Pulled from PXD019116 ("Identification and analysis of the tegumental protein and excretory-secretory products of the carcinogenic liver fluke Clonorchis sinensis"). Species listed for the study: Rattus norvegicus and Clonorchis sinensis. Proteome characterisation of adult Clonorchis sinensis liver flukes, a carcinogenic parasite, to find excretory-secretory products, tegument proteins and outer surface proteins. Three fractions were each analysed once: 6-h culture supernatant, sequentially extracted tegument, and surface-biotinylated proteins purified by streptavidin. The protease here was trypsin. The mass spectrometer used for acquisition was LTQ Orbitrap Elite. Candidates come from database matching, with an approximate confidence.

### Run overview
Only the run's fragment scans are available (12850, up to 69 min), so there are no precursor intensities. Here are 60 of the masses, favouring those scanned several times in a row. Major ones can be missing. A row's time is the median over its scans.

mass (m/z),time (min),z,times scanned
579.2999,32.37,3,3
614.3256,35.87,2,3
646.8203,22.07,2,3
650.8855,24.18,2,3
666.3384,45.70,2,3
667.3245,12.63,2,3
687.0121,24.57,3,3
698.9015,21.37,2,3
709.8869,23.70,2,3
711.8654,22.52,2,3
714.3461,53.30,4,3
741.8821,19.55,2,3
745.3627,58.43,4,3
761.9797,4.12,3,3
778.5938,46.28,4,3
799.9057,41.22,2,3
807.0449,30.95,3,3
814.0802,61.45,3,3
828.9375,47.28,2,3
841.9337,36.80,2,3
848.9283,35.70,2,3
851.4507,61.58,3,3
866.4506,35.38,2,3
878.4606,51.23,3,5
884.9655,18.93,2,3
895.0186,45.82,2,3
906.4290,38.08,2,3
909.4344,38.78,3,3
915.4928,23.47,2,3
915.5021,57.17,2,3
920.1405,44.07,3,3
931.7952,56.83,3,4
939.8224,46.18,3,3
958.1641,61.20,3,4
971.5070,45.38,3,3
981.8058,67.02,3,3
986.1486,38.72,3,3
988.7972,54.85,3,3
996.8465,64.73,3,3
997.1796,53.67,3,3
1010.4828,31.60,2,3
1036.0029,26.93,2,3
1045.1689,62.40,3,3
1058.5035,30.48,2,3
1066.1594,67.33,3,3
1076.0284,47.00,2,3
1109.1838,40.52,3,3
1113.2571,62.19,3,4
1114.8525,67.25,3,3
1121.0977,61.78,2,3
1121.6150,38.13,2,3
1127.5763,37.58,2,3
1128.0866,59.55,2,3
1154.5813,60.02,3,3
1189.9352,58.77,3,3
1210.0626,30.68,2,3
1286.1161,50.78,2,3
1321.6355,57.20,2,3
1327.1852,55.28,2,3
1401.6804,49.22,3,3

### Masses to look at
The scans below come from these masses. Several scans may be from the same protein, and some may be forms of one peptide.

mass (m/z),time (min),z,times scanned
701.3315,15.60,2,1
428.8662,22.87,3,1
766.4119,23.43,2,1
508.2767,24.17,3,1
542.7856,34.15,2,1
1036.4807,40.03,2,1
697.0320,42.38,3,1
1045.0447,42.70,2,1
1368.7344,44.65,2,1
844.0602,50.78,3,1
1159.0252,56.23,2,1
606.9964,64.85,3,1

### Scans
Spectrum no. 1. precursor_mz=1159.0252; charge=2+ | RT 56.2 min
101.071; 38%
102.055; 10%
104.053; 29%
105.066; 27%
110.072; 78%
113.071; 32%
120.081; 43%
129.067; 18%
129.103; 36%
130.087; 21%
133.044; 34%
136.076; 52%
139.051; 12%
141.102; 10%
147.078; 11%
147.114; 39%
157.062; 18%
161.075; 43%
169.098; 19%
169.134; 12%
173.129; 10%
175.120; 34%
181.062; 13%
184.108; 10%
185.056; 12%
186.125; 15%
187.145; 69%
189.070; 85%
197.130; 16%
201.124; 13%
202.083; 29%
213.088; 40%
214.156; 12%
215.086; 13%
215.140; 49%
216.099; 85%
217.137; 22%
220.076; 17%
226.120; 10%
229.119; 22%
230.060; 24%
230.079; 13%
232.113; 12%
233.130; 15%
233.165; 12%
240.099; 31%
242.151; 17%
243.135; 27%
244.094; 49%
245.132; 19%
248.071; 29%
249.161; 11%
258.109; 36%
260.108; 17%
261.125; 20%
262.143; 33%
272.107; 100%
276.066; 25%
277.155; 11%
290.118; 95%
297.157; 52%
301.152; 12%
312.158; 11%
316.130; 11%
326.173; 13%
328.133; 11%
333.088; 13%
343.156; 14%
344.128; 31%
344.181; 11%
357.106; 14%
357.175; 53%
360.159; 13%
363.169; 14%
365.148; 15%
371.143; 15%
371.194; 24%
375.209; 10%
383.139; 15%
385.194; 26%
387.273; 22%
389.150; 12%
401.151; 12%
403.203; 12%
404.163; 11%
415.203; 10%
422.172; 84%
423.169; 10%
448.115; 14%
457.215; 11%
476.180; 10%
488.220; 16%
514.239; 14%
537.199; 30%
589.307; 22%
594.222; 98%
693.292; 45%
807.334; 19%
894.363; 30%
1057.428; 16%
What each peak is: 272.107 [b(3)-H2O]; 594.222 [y(5)]; 290.118 [b(3)]; 189.070 [b(2)]; 422.172 [y(3)]; 357.175 [internal-IDQ]; 136.076 [immonium Y]; 693.292 [y(6)]; 161.075 [a(2)]; 147.114 [y(1)]; 101.071 [immonium Q]; 129.103 [y(1)-H2O]; 133.044 [immonium C(cam)]; 262.143 [y(2)]; 894.363 [y(8)]; 537.199 [y(4)]; 104.053 [immonium M]; 385.194 [b(4)-H2O]; 371.194 [internal-LEQ]; 130.087 [y(1)-NH3]; 807.334 [y(7)]; 1057.428 [y(9)]; 488.220 [internal-QMID]; 371.143 [internal-EQM-H2O]; 365.148 [internal-YSN]; 448.115 [internal-GDC[+57.0215]D]; 514.239 [b(5)-H2O]; 360.159 [internal-MID]; 326.173 [internal-TLE-H2O]; 333.088 [internal-GDC[+57.0215]]; 403.203 [b(4)]; 301.152 [internal-SNV]; 389.150 [internal-EQM]; 404.163 [y(3)-H2O]; 344.181 [internal-TLE]; 102.055 [immonium E]; 375.209 [a(4)]
Assignment: GMTLEQMIDQLYSNVGDC[+57.0215]DK (99%)
Protein: 2-oxoisovalerate dehydrogenase subunit alpha (CSKR_110894, A0A8T1ME24)

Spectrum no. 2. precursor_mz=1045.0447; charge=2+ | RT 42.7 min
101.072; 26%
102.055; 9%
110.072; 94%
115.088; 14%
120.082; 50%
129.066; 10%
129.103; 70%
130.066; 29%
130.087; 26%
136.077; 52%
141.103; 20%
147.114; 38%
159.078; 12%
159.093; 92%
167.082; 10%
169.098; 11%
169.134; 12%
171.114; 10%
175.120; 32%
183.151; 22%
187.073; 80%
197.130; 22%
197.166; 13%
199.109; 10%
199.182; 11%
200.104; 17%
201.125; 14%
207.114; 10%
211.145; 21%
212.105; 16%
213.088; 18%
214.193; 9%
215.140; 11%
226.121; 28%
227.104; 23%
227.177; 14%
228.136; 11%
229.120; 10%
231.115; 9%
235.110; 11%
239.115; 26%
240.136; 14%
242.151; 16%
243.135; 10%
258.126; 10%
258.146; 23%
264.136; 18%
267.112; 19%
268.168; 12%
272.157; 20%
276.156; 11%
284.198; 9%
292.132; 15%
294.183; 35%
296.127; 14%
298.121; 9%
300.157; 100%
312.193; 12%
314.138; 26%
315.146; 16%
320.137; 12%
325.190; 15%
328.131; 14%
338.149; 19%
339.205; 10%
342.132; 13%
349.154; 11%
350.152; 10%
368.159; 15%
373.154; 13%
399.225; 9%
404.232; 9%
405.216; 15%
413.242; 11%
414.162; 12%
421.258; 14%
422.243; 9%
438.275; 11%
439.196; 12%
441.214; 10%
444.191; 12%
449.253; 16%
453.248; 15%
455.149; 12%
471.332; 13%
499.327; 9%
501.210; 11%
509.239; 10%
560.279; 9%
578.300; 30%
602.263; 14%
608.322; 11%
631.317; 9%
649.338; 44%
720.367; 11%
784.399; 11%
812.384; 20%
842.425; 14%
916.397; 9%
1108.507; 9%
What each peak is: 300.157 [b(3)]; 110.072 [immonium H]; 159.093 [immonium W]; 187.073 [b(2)]; 129.103 [y(1)-H2O]; 136.077 [immonium Y]; 120.082 [immonium F]; 649.338 [internal-PLTHEA]; 147.114 [y(1)]; 294.183 [y(2)]; 578.300 [internal-PLTHE]; 101.072 [immonium Q]; 130.087 [y(1)-NH3]; 338.149 [internal-HEA]; 449.253 [internal-PLTH]; 405.216 [y(3)-NH3]; 368.159 [internal-THE]; 842.425 [y(6)]; 320.137 [internal-HEA-H2O]; 159.078 [a(2)]; 439.196 [internal-THEA]; 312.193 [internal-PLT]; 413.242 [b(4)]; 501.210 [internal-HEAY]; 608.322 [y(4)]; 102.055 [immonium E]; 404.232 [y(3)-H2O]; 422.243 [y(3)]
Assignment: GEILWAPLTHEAYWQFK (99%)
Protein: Plasmepsin-2 (CSKR_110066, A0A8T1M5J2)

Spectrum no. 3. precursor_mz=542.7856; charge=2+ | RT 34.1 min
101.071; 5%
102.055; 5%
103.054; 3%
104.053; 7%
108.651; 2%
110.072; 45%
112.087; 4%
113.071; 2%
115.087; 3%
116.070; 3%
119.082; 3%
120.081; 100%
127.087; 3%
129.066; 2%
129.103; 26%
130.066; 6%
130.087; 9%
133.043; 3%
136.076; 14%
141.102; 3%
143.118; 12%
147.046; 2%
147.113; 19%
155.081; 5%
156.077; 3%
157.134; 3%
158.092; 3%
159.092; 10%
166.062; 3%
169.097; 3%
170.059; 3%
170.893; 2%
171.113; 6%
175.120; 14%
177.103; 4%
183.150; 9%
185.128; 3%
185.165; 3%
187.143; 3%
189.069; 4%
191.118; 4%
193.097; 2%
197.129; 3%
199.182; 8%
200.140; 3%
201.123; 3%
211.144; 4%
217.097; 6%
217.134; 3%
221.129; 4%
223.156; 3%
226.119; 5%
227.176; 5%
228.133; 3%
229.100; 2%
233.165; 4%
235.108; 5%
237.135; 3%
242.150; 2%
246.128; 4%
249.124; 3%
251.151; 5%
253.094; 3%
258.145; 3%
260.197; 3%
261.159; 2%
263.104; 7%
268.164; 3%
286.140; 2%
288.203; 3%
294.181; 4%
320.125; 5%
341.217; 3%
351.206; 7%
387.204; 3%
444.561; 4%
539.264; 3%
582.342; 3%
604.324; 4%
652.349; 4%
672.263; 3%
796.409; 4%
What each peak is: 120.081 [immonium F]; 129.103 [y(1)-H2O]; 147.113 [y(1)]; 130.087 [y(1)-NH3]; 263.104 [b(2)]; 104.053 [immonium M]; 351.206 [y(3)]; 320.125 [b(3)]; 235.108 [a(2)]; 294.181 [y(2)]; 652.349 [y(6)]; 539.264 [y(5)]; 341.217 [internal-GILG]; 286.140 [internal-DGI]
Assignment: FDGILGMGFK (99%)
Protein: Plasmepsin-2 (CSKR_110066, A0A8T1M5J2)

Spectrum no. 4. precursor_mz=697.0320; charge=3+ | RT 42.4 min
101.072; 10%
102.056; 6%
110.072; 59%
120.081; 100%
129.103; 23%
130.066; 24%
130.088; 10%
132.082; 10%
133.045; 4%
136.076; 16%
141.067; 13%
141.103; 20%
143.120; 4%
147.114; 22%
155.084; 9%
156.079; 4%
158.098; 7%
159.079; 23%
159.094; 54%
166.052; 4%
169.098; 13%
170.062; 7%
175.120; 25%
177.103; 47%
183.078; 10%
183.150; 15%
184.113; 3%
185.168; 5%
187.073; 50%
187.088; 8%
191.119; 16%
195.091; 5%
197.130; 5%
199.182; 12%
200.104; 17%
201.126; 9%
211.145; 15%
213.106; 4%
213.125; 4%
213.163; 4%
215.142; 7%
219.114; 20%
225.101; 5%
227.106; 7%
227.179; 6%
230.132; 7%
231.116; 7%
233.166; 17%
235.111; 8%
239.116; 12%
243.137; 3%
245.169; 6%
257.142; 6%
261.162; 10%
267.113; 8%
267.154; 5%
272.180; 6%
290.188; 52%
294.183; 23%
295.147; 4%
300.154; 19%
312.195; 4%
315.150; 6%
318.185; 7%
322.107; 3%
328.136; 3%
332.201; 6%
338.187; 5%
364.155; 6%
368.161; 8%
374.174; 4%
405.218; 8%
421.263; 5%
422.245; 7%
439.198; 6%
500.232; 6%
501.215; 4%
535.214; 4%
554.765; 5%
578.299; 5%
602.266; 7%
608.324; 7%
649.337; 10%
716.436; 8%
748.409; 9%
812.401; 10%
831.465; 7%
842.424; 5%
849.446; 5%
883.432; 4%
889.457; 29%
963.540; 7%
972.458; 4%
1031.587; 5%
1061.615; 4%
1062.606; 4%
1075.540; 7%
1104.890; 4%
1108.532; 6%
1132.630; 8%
The same neutral mass as scan 2, at another charge and at about the same time. The peaks in common include scan 2's b(2), b(3), y(1), y(2), y(3), y(4) and y(6).
What each peak is: 120.081 [immonium F]; 110.072 [immonium H]; 159.094 [immonium W]; 187.073 [b(2)]; 294.183 [y(2)]; 129.103 [y(1)-H2O]; 159.079 [a(2)]; 147.114 [y(1)]; 300.154 [b(3)]; 136.076 [immonium Y]; 649.337 [internal-PLTHEA]; 101.072 [immonium Q]; 130.088 [y(1)-NH3]; 368.161 [internal-THE]; 405.218 [y(3)-NH3]; 422.245 [y(3)]; 963.540 [b(9)-H2O]; 608.324 [y(4)]; 1108.532 [y(8)]; 102.056 [immonium E]; 439.198 [internal-THEA]; 364.155 [internal-EAY]; 554.765 [y(8)^2]; 578.299 [internal-PLTHE]; 842.424 [y(6)]; 312.195 [internal-PLT]; 501.215 [internal-HEAY]
Assignment: GEILWAPLTHEAYWQFK (99%)
Protein: Plasmepsin-2 (CSKR_110066, A0A8T1M5J2)

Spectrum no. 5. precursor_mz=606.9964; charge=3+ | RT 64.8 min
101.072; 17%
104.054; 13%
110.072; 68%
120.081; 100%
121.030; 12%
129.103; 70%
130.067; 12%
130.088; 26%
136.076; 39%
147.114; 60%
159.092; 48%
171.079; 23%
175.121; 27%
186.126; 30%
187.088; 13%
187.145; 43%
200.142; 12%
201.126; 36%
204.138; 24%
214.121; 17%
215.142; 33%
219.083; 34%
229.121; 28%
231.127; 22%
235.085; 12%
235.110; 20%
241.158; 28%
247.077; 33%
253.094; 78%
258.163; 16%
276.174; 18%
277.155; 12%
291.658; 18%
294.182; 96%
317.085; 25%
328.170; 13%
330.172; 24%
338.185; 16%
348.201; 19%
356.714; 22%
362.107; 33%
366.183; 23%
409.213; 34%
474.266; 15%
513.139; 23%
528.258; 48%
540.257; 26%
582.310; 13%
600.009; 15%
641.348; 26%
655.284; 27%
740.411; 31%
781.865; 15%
What each peak is: 120.081 [immonium F]; 110.072 [immonium H]; 136.076 [immonium Y]; 175.121 [y(1)]; 348.201 [y(5)^2]; 291.658 [y(4)^2]; 338.185 [y(2)]; 582.310 [y(4)]
Assignment: KRHSFSHPFIPFYR (60%)
Protein: Protein dopey-1 (CSKR_108947, A0A8T1MPG3), if the peptide is right
Likely also present: FKHDLVNVTLDMDFK (3+), giving 147.114 [y(1)]; 276.174 [b(2)]; 294.182 [y(2)]; 409.213 [y(3)]; 528.258 [b(4)]; 540.257 [y(4)]; 641.348 [b(5)]; 655.284 [y(5)]

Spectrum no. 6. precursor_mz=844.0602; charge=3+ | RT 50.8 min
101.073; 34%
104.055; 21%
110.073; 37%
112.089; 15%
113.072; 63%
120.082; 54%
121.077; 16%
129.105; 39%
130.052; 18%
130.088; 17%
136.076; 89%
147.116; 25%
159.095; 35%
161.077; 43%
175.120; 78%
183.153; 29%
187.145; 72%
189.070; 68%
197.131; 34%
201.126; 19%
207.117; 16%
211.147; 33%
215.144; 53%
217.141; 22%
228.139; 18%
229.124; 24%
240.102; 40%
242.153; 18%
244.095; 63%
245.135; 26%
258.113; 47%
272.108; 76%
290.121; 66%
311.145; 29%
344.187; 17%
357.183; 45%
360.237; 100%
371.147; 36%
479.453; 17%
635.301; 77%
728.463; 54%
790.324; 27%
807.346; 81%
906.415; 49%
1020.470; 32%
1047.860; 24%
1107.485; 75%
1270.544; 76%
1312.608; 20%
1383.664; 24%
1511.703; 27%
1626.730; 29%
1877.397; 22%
Relative to scan 1, this peptide measures about 213.12 Da heavier. Shared peaks include that scan's b(2) and b(3). Moved by the same mass: that scan's y(1) to 360.237 (y(3) here), y(3) to 635.301 (y(5) here), y(5) to 807.346 (y(7) here), y(6) to 906.415 (y(8) here), y(7) to 1020.470 (y(9) here).
What each peak is: 360.237 [y(3)]; 136.076 [immonium Y]; 807.346 [y(7)]; 175.120 [y(1)]; 635.301 [y(5)]; 272.108 [b(3)-H2O]; 1270.544 [y(11)]; 1107.485 [y(10)]; 189.070 [b(2)]; 290.121 [b(3)]; 244.095 [internal-DQ]; 906.415 [y(8)]; 161.077 [a(2)]; 101.073 [immonium Q]; 1020.470 [y(9)]; 1626.730 [y(14)]; 1511.703 [y(13)]; 790.324 [y(7)-NH3]; 245.135 [internal-MI]; 217.141 [internal-MI-CO]; 104.055 [immonium M]; 242.153 [internal-QL]; 344.187 [internal-TLE]; 112.089 [immonium R-NH3]
Assignment: GMTLEQMIDQLYSNVGDC[+57.0215]DKGR (99%)
Protein: 2-oxoisovalerate dehydrogenase subunit alpha (CSKR_110894, A0A8T1ME24)

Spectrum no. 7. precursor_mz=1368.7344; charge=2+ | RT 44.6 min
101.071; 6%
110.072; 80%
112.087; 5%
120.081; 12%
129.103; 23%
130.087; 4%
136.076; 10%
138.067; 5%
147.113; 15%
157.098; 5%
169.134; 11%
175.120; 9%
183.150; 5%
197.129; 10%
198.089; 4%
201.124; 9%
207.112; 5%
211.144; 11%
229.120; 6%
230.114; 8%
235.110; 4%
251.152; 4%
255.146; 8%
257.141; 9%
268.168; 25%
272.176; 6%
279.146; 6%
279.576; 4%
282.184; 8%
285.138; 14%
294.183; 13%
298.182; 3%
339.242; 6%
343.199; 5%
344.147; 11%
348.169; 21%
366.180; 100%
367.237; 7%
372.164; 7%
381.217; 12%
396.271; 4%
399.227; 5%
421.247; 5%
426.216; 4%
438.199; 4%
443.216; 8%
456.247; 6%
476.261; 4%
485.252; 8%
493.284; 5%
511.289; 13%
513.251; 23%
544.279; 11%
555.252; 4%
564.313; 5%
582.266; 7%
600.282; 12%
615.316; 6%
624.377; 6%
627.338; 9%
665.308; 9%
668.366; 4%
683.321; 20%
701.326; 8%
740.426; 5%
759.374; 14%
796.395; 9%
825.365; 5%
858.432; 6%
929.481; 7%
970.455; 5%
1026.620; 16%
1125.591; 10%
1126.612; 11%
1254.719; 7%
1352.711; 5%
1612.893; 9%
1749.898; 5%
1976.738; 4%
What each peak is: 366.180 [b(3)]; 110.072 [immonium H]; 268.168 [internal-PVA]; 513.251 [b(4)]; 129.103 [y(1)-H2O]; 348.169 [b(3)-H2O]; 683.321 [b(6)-H2O]; 147.113 [y(1)]; 285.138 [internal-HF]; 759.374 [y(7)]; 294.183 [y(2)]; 511.289 [internal-PLATQ]; 120.081 [immonium F]; 381.217 [y(3)]; 600.282 [b(5)]; 169.134 [internal-PV-CO]; 211.144 [internal-PL]; 544.279 [y(4)]; 197.129 [internal-PV]; 1125.591 [y(11)]; 136.076 [immonium Y]; 796.395 [b(7)-H2O]; 257.141 [internal-HF-CO]; 201.124 [a(2)]; 485.252 [a(4)]; 701.326 [b(6)]; 230.114 [internal-TQ]; 282.184 [internal-PLA]; 582.266 [b(5)-H2O]; 367.237 [internal-PVAV]; 929.481 [y(9)]; 858.432 [y(8)]; 615.316 [y(5)]; 624.377 [internal-PLATQL]; 229.120 [b(2)]; 101.071 [immonium Q]; 970.455 [b(9)-H2O]; 183.150 [internal-PL-CO]; 343.199 [internal-TQL]; 157.098 [internal-VG]; 207.112 [internal-FS-CO]; 1352.711 [b(13)-H2O]; 251.152 [internal-LH]; 235.110 [internal-FS]; 130.087 [y(1)-NH3]
Assignment: DLHFSTISSPLATQLPVAVGSAYSFK (99%)
Protein: 2-oxoisovalerate dehydrogenase subunit alpha (CSKR_110894, A0A8T1ME24)

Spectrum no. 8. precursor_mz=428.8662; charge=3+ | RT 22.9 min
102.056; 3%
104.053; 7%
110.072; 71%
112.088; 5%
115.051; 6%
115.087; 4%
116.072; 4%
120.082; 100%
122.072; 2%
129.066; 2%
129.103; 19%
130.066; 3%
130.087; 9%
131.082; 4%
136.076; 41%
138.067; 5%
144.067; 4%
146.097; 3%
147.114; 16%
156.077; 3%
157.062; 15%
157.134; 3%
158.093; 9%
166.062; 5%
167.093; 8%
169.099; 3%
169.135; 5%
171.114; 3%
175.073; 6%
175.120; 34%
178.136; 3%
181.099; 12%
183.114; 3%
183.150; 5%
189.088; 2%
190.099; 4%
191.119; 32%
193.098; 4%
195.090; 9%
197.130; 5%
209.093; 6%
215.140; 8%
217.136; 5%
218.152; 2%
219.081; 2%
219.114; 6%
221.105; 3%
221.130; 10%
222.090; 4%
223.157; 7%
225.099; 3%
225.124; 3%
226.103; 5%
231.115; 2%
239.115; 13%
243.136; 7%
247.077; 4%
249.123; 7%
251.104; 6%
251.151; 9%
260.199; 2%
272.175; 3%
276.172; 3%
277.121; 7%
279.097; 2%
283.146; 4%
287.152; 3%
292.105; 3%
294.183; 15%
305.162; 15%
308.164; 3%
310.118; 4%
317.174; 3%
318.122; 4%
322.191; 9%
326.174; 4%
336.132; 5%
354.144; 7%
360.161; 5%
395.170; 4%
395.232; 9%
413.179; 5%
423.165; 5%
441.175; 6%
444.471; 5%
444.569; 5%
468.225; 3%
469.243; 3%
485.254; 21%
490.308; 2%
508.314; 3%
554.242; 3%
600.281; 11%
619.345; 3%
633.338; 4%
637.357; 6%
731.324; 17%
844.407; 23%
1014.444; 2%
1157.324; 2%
What each peak is: 120.082 [immonium F]; 110.072 [immonium H]; 136.076 [immonium Y]; 175.120 [y(1)]; 844.407 [y(6)]; 485.254 [y(3)]; 731.324 [y(5)]; 305.162 [y(2)-NH3]; 239.115 [internal-TH]; 600.281 [y(4)]; 158.093 [y(1)-NH3]; 322.191 [y(2)]; 251.151 [internal-HL]; 223.157 [internal-HL-CO]; 104.053 [immonium M]; 354.144 [internal-DTH]; 175.073 [a(2)]; 251.104 [internal-DY-CO]; 441.175 [b(4)]; 336.132 [internal-DTH-H2O]; 112.088 [immonium R-NH3]; 413.179 [a(4)]; 360.161 [internal-LMD]; 423.165 [b(4)-H2O]; 247.077 [internal-MD]; 221.105 [internal-TH-H2O]; 468.225 [y(3)-NH3]; 279.097 [internal-DY]; 219.081 [internal-MD-CO]
Assignment: SDTHLMDYFR (99%)
Protein: NADH dehydrogenase [ubiquinone] 1 alpha subcomplex subunit 6 (CLF_113107, H2KVT6)

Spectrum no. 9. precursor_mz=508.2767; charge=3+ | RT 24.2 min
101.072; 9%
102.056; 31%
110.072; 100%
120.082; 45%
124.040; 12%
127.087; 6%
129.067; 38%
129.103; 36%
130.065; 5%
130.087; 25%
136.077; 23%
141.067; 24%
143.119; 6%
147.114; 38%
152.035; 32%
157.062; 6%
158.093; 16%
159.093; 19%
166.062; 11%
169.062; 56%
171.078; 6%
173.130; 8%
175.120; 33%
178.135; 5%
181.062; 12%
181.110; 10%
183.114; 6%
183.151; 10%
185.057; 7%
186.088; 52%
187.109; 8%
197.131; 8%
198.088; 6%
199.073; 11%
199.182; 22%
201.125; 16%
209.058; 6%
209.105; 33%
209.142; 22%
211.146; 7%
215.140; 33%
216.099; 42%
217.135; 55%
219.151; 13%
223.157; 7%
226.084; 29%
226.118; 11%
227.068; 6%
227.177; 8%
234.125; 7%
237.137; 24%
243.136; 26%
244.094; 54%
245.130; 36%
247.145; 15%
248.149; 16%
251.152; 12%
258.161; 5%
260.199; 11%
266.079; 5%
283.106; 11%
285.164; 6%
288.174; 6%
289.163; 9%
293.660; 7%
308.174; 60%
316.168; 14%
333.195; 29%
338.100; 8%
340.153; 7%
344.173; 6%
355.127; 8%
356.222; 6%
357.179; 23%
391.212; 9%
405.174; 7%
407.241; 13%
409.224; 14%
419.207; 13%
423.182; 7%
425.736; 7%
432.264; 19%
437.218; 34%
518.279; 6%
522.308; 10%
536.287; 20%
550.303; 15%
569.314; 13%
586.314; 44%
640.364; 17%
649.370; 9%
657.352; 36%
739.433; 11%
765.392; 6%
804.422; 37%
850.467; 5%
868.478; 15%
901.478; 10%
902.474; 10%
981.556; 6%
What each peak is: 110.072 [immonium H]; 308.174 [internal-VAH]; 169.062 [b(2)-NH3]; 186.088 [b(2)]; 147.114 [y(1)]; 129.103 [y(1)-H2O]; 437.218 [internal-EVAH]; 102.056 [immonium E]; 333.195 [y(2)]; 130.087 [y(1)-NH3]; 357.179 [internal-NEL]; 159.093 [immonium W]; 432.264 [y(3)]; 640.364 [y(5)]; 158.093 [a(2)]; 868.478 [y(7)]; 316.168 [y(2)-NH3]; 407.241 [internal-VAHV]; 569.314 [y(4)]; 739.433 [y(6)]; 283.106 [b(3)-NH3]; 101.072 [immonium Q]; 425.736 [y(7)-H2O^2]; 285.164 [y(4)^2]; 356.222 [internal-ELI]; 981.556 [y(8)]; 850.467 [y(7)-H2O]
Assignment: GQNELIEVAHVWK (99%)
Protein: NADH dehydrogenase [ubiquinone] 1 alpha subcomplex subunit 6 (CLF_113107, H2KVT6)

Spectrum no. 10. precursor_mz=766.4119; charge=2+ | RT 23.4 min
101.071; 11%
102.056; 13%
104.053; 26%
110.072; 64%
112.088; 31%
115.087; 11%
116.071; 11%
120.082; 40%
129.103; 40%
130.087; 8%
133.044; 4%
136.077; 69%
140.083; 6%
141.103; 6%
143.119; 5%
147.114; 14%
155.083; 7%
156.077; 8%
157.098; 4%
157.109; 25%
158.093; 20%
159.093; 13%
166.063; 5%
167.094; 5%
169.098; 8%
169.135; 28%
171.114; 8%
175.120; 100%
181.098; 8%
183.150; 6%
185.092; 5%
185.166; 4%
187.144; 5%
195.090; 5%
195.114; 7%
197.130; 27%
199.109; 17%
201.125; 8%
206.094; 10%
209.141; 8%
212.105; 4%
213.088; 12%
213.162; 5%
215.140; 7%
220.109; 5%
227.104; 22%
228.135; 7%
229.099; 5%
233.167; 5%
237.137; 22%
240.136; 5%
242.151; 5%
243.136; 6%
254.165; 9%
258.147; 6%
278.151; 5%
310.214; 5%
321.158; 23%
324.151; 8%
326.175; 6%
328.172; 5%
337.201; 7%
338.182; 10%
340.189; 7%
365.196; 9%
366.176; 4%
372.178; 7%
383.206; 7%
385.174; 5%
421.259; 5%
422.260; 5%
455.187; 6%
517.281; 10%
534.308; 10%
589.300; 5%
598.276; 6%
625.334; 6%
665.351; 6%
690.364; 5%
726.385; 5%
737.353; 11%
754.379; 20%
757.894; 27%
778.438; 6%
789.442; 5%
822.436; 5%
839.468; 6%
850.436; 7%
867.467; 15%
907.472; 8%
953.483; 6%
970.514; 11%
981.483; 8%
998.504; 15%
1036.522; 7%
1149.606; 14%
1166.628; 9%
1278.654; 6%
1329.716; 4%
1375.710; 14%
What each peak is: 175.120 [y(1)]; 136.077 [immonium Y]; 112.088 [immonium R-NH3]; 169.135 [internal-PV-CO]; 197.130 [internal-PV]; 757.894 [prec-NH3^2]; 104.053 [immonium M]; 157.109 [y(1)-H2O]; 321.158 [y(2)-NH3]; 227.104 [internal-PE]; 237.137 [b(2)-NH3]; 754.379 [b(6)]; 158.093 [y(1)-NH3]; 199.109 [internal-PE-CO]; 998.504 [b(8)]; 867.467 [b(7)]; 1149.606 [y(9)]; 1375.710 [y(11)]; 102.056 [immonium E]; 737.353 [b(6)-NH3]; 970.514 [a(8)]; 534.308 [y(4)]; 338.182 [y(2)]; 517.281 [y(4)-NH3]; 365.196 [b(3)-H2O]; 254.165 [b(2)]; 981.483 [b(8)-NH3]; 907.472 [y(7)]; 383.206 [b(3)]; 215.140 [internal-EL-CO]; 372.178 [internal-ELE]; 850.436 [b(7)-NH3]; 340.189 [internal-PEL]; 1036.522 [y(8)]; 778.438 [y(6)]; 243.136 [internal-EL]; 665.351 [y(5)]; 1278.654 [y(10)]; 625.334 [b(5)]; 598.276 [internal-PELEE]; 839.468 [a(7)]; 726.385 [a(6)]; 328.172 [internal-MPV]; 589.300 [b(10)-NH3^2]; 366.176 [b(3)-NH3]
Assignment: RPELEEIMPVYR (99%)
Protein: 2-oxoisovalerate dehydrogenase subunit alpha (CSKR_110894, A0A8T1ME24)

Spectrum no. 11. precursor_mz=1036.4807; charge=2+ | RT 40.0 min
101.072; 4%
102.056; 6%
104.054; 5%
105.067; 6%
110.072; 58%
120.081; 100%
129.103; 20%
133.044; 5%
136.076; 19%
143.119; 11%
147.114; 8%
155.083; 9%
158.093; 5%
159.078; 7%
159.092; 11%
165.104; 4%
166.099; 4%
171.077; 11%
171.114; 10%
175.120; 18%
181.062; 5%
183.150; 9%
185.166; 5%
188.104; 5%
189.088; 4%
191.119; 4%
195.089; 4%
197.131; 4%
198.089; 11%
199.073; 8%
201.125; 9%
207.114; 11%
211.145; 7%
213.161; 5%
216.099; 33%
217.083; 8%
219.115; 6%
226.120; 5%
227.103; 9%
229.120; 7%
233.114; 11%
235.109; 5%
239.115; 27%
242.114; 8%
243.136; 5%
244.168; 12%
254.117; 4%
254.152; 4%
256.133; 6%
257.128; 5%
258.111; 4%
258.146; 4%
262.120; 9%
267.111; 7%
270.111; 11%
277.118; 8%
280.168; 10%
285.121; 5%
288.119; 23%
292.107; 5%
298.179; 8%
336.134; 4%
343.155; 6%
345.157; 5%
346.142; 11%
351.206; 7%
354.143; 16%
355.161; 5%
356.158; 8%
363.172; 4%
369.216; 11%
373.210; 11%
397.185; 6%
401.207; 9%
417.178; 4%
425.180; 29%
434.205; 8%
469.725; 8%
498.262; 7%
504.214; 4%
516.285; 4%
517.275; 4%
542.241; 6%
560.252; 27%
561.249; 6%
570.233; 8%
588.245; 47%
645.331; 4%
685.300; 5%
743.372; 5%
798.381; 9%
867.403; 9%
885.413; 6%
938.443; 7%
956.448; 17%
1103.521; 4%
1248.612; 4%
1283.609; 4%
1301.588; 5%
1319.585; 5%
What each peak is: 120.081 [immonium F]; 110.072 [immonium H]; 588.245 [b(5)]; 425.180 [b(4)]; 239.115 [b(2)]; 560.252 [a(5)]; 288.119 [internal-TDA]; 136.076 [immonium Y]; 956.448 [b(9)]; 354.143 [b(3)]; 233.114 [y(2)]; 270.111 [internal-TDA-H2O]; 369.216 [internal-PLSA]; 280.168 [internal-PLS-H2O]; 867.403 [b(8)-H2O]; 798.381 [b(7)]; 570.233 [b(5)-H2O]; 298.179 [internal-PLS]; 469.725 [b(9)-H2O^2]; 938.443 [b(9)-H2O]; 102.056 [immonium E]; 885.413 [b(8)]; 397.185 [a(4)]; 685.300 [b(6)]; 1319.585 [b(12)]; 1301.588 [b(12)-H2O]; 516.285 [internal-PLSAF]; 336.134 [b(3)-H2O]; 645.331 [internal-PLSAFE]; 258.146 [internal-SAV]; 1103.521 [b(10)]
Assignment: HTDAYPLSAFESFNTSAVD (99%)
Protein: 2-oxoisovalerate dehydrogenase subunit alpha (CSKR_110894, A0A8T1ME24)

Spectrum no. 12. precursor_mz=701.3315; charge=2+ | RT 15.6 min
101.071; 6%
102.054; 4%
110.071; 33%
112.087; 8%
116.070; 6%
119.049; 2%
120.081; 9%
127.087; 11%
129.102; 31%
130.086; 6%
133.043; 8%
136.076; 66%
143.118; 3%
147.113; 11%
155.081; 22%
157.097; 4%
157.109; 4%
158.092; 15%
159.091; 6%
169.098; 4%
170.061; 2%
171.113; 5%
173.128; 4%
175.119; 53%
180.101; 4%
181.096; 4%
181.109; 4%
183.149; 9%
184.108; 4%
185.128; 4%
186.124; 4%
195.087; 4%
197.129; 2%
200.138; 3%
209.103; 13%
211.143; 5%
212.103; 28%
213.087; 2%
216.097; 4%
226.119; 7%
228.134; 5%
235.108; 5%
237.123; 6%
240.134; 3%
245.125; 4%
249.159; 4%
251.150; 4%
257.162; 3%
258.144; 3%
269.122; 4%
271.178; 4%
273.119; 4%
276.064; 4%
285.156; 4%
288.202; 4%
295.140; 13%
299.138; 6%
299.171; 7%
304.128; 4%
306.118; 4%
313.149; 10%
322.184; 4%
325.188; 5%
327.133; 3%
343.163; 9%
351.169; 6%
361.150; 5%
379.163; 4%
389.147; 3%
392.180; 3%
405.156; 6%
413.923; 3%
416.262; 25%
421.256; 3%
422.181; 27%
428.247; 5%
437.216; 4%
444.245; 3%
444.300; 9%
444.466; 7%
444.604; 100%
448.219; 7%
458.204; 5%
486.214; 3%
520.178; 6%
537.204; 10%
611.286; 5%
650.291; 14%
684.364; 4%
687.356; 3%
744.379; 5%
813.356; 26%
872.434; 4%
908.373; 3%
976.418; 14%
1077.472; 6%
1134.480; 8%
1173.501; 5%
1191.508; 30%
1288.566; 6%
What each peak is: 136.076 [immonium Y]; 175.119 [y(1)]; 1191.508 [y(10)]; 212.103 [internal-PGG]; 422.181 [y(3)]; 813.356 [y(6)]; 158.092 [y(1)-NH3]; 650.291 [y(5)]; 976.418 [y(7)]; 537.204 [y(4)]; 313.149 [internal-PGGT]; 183.149 [a(2)]; 1134.480 [y(9)]; 112.087 [immonium R-NH3]; 133.043 [immonium C(cam)]; 1288.566 [y(11)]; 405.156 [y(3)-NH3]; 520.178 [y(4)-NH3]; 1077.472 [y(8)]; 211.143 [b(2)]; 325.188 [b(4)]; 1173.501 [y(10)-H2O]; 379.163 [internal-GGTY]; 245.125 [y(2)-NH3]; 216.097 [internal-GGT]; 157.109 [y(1)-H2O]; 389.147 [internal-IDC[+57.0215]]; 392.180 [internal-YID]
Assignment: IPGGTYYIDC[+57.0215]SR (99%)
Protein: Plasmepsin-2 (CSKR_110066, A0A8T1M5J2)

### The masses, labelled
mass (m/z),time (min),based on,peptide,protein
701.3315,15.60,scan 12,IPGGTYYIDC[+57.0215]SR,Plasmepsin-2 (A0A8T1M5J2)
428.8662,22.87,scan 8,SDTHLMDYFR,NADH dehydrogenase [ubiquinone] 1 alpha subcomplex subunit 6 (H2KVT6)
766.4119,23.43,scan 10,RPELEEIMPVYR,2-oxoisovalerate dehydrogenase subunit alpha (A0A8T1ME24)
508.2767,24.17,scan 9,GQNELIEVAHVWK,NADH dehydrogenase [ubiquinone] 1 alpha subcomplex subunit 6 (H2KVT6)
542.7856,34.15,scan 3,FDGILGMGFK,Plasmepsin-2 (A0A8T1M5J2)
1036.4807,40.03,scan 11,HTDAYPLSAFESFNTSAVD,2-oxoisovalerate dehydrogenase subunit alpha (A0A8T1ME24)
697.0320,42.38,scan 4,GEILWAPLTHEAYWQFK,Plasmepsin-2 (A0A8T1M5J2)
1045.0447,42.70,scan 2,GEILWAPLTHEAYWQFK,Plasmepsin-2 (A0A8T1M5J2)
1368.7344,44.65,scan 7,DLHFSTISSPLATQLPVAVGSAYSFK,2-oxoisovalerate dehydrogenase subunit alpha (A0A8T1ME24)
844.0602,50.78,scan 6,GMTLEQMIDQLYSNVGDC[+57.0215]DKGR,2-oxoisovalerate dehydrogenase subunit alpha (A0A8T1ME24)
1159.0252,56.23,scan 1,GMTLEQMIDQLYSNVGDC[+57.0215]DK,2-oxoisovalerate dehydrogenase subunit alpha (A0A8T1ME24)
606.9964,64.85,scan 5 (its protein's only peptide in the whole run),KRHSFSHPFIPFYR (uncertain),"Protein dopey-1 (A0A8T1MPG3), if the peptide is right (rests on one peptide)"

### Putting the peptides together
- Scans 1, 6, 7, 10 and 11: 5 peptides of 2-oxoisovalerate dehydrogenase subunit alpha (CSKR_110894, A0A8T1ME24). These scans cover residues 48-59, 147-168, 178-203 and 413-431 of its 431 residues.
- Scans 2, 3, 4 and 12: 3 peptides of Plasmepsin-2 (CSKR_110066, A0A8T1M5J2). These scans cover residues 174-183, 236-252 and 298-309 of its 425 residues.
- Scans 8 and 9: 2 peptides of NADH dehydrogenase [ubiquinone] 1 alpha subcomplex subunit 6 (CLF_113107, H2KVT6). These scans cover residues 79-101 of its 121 residues.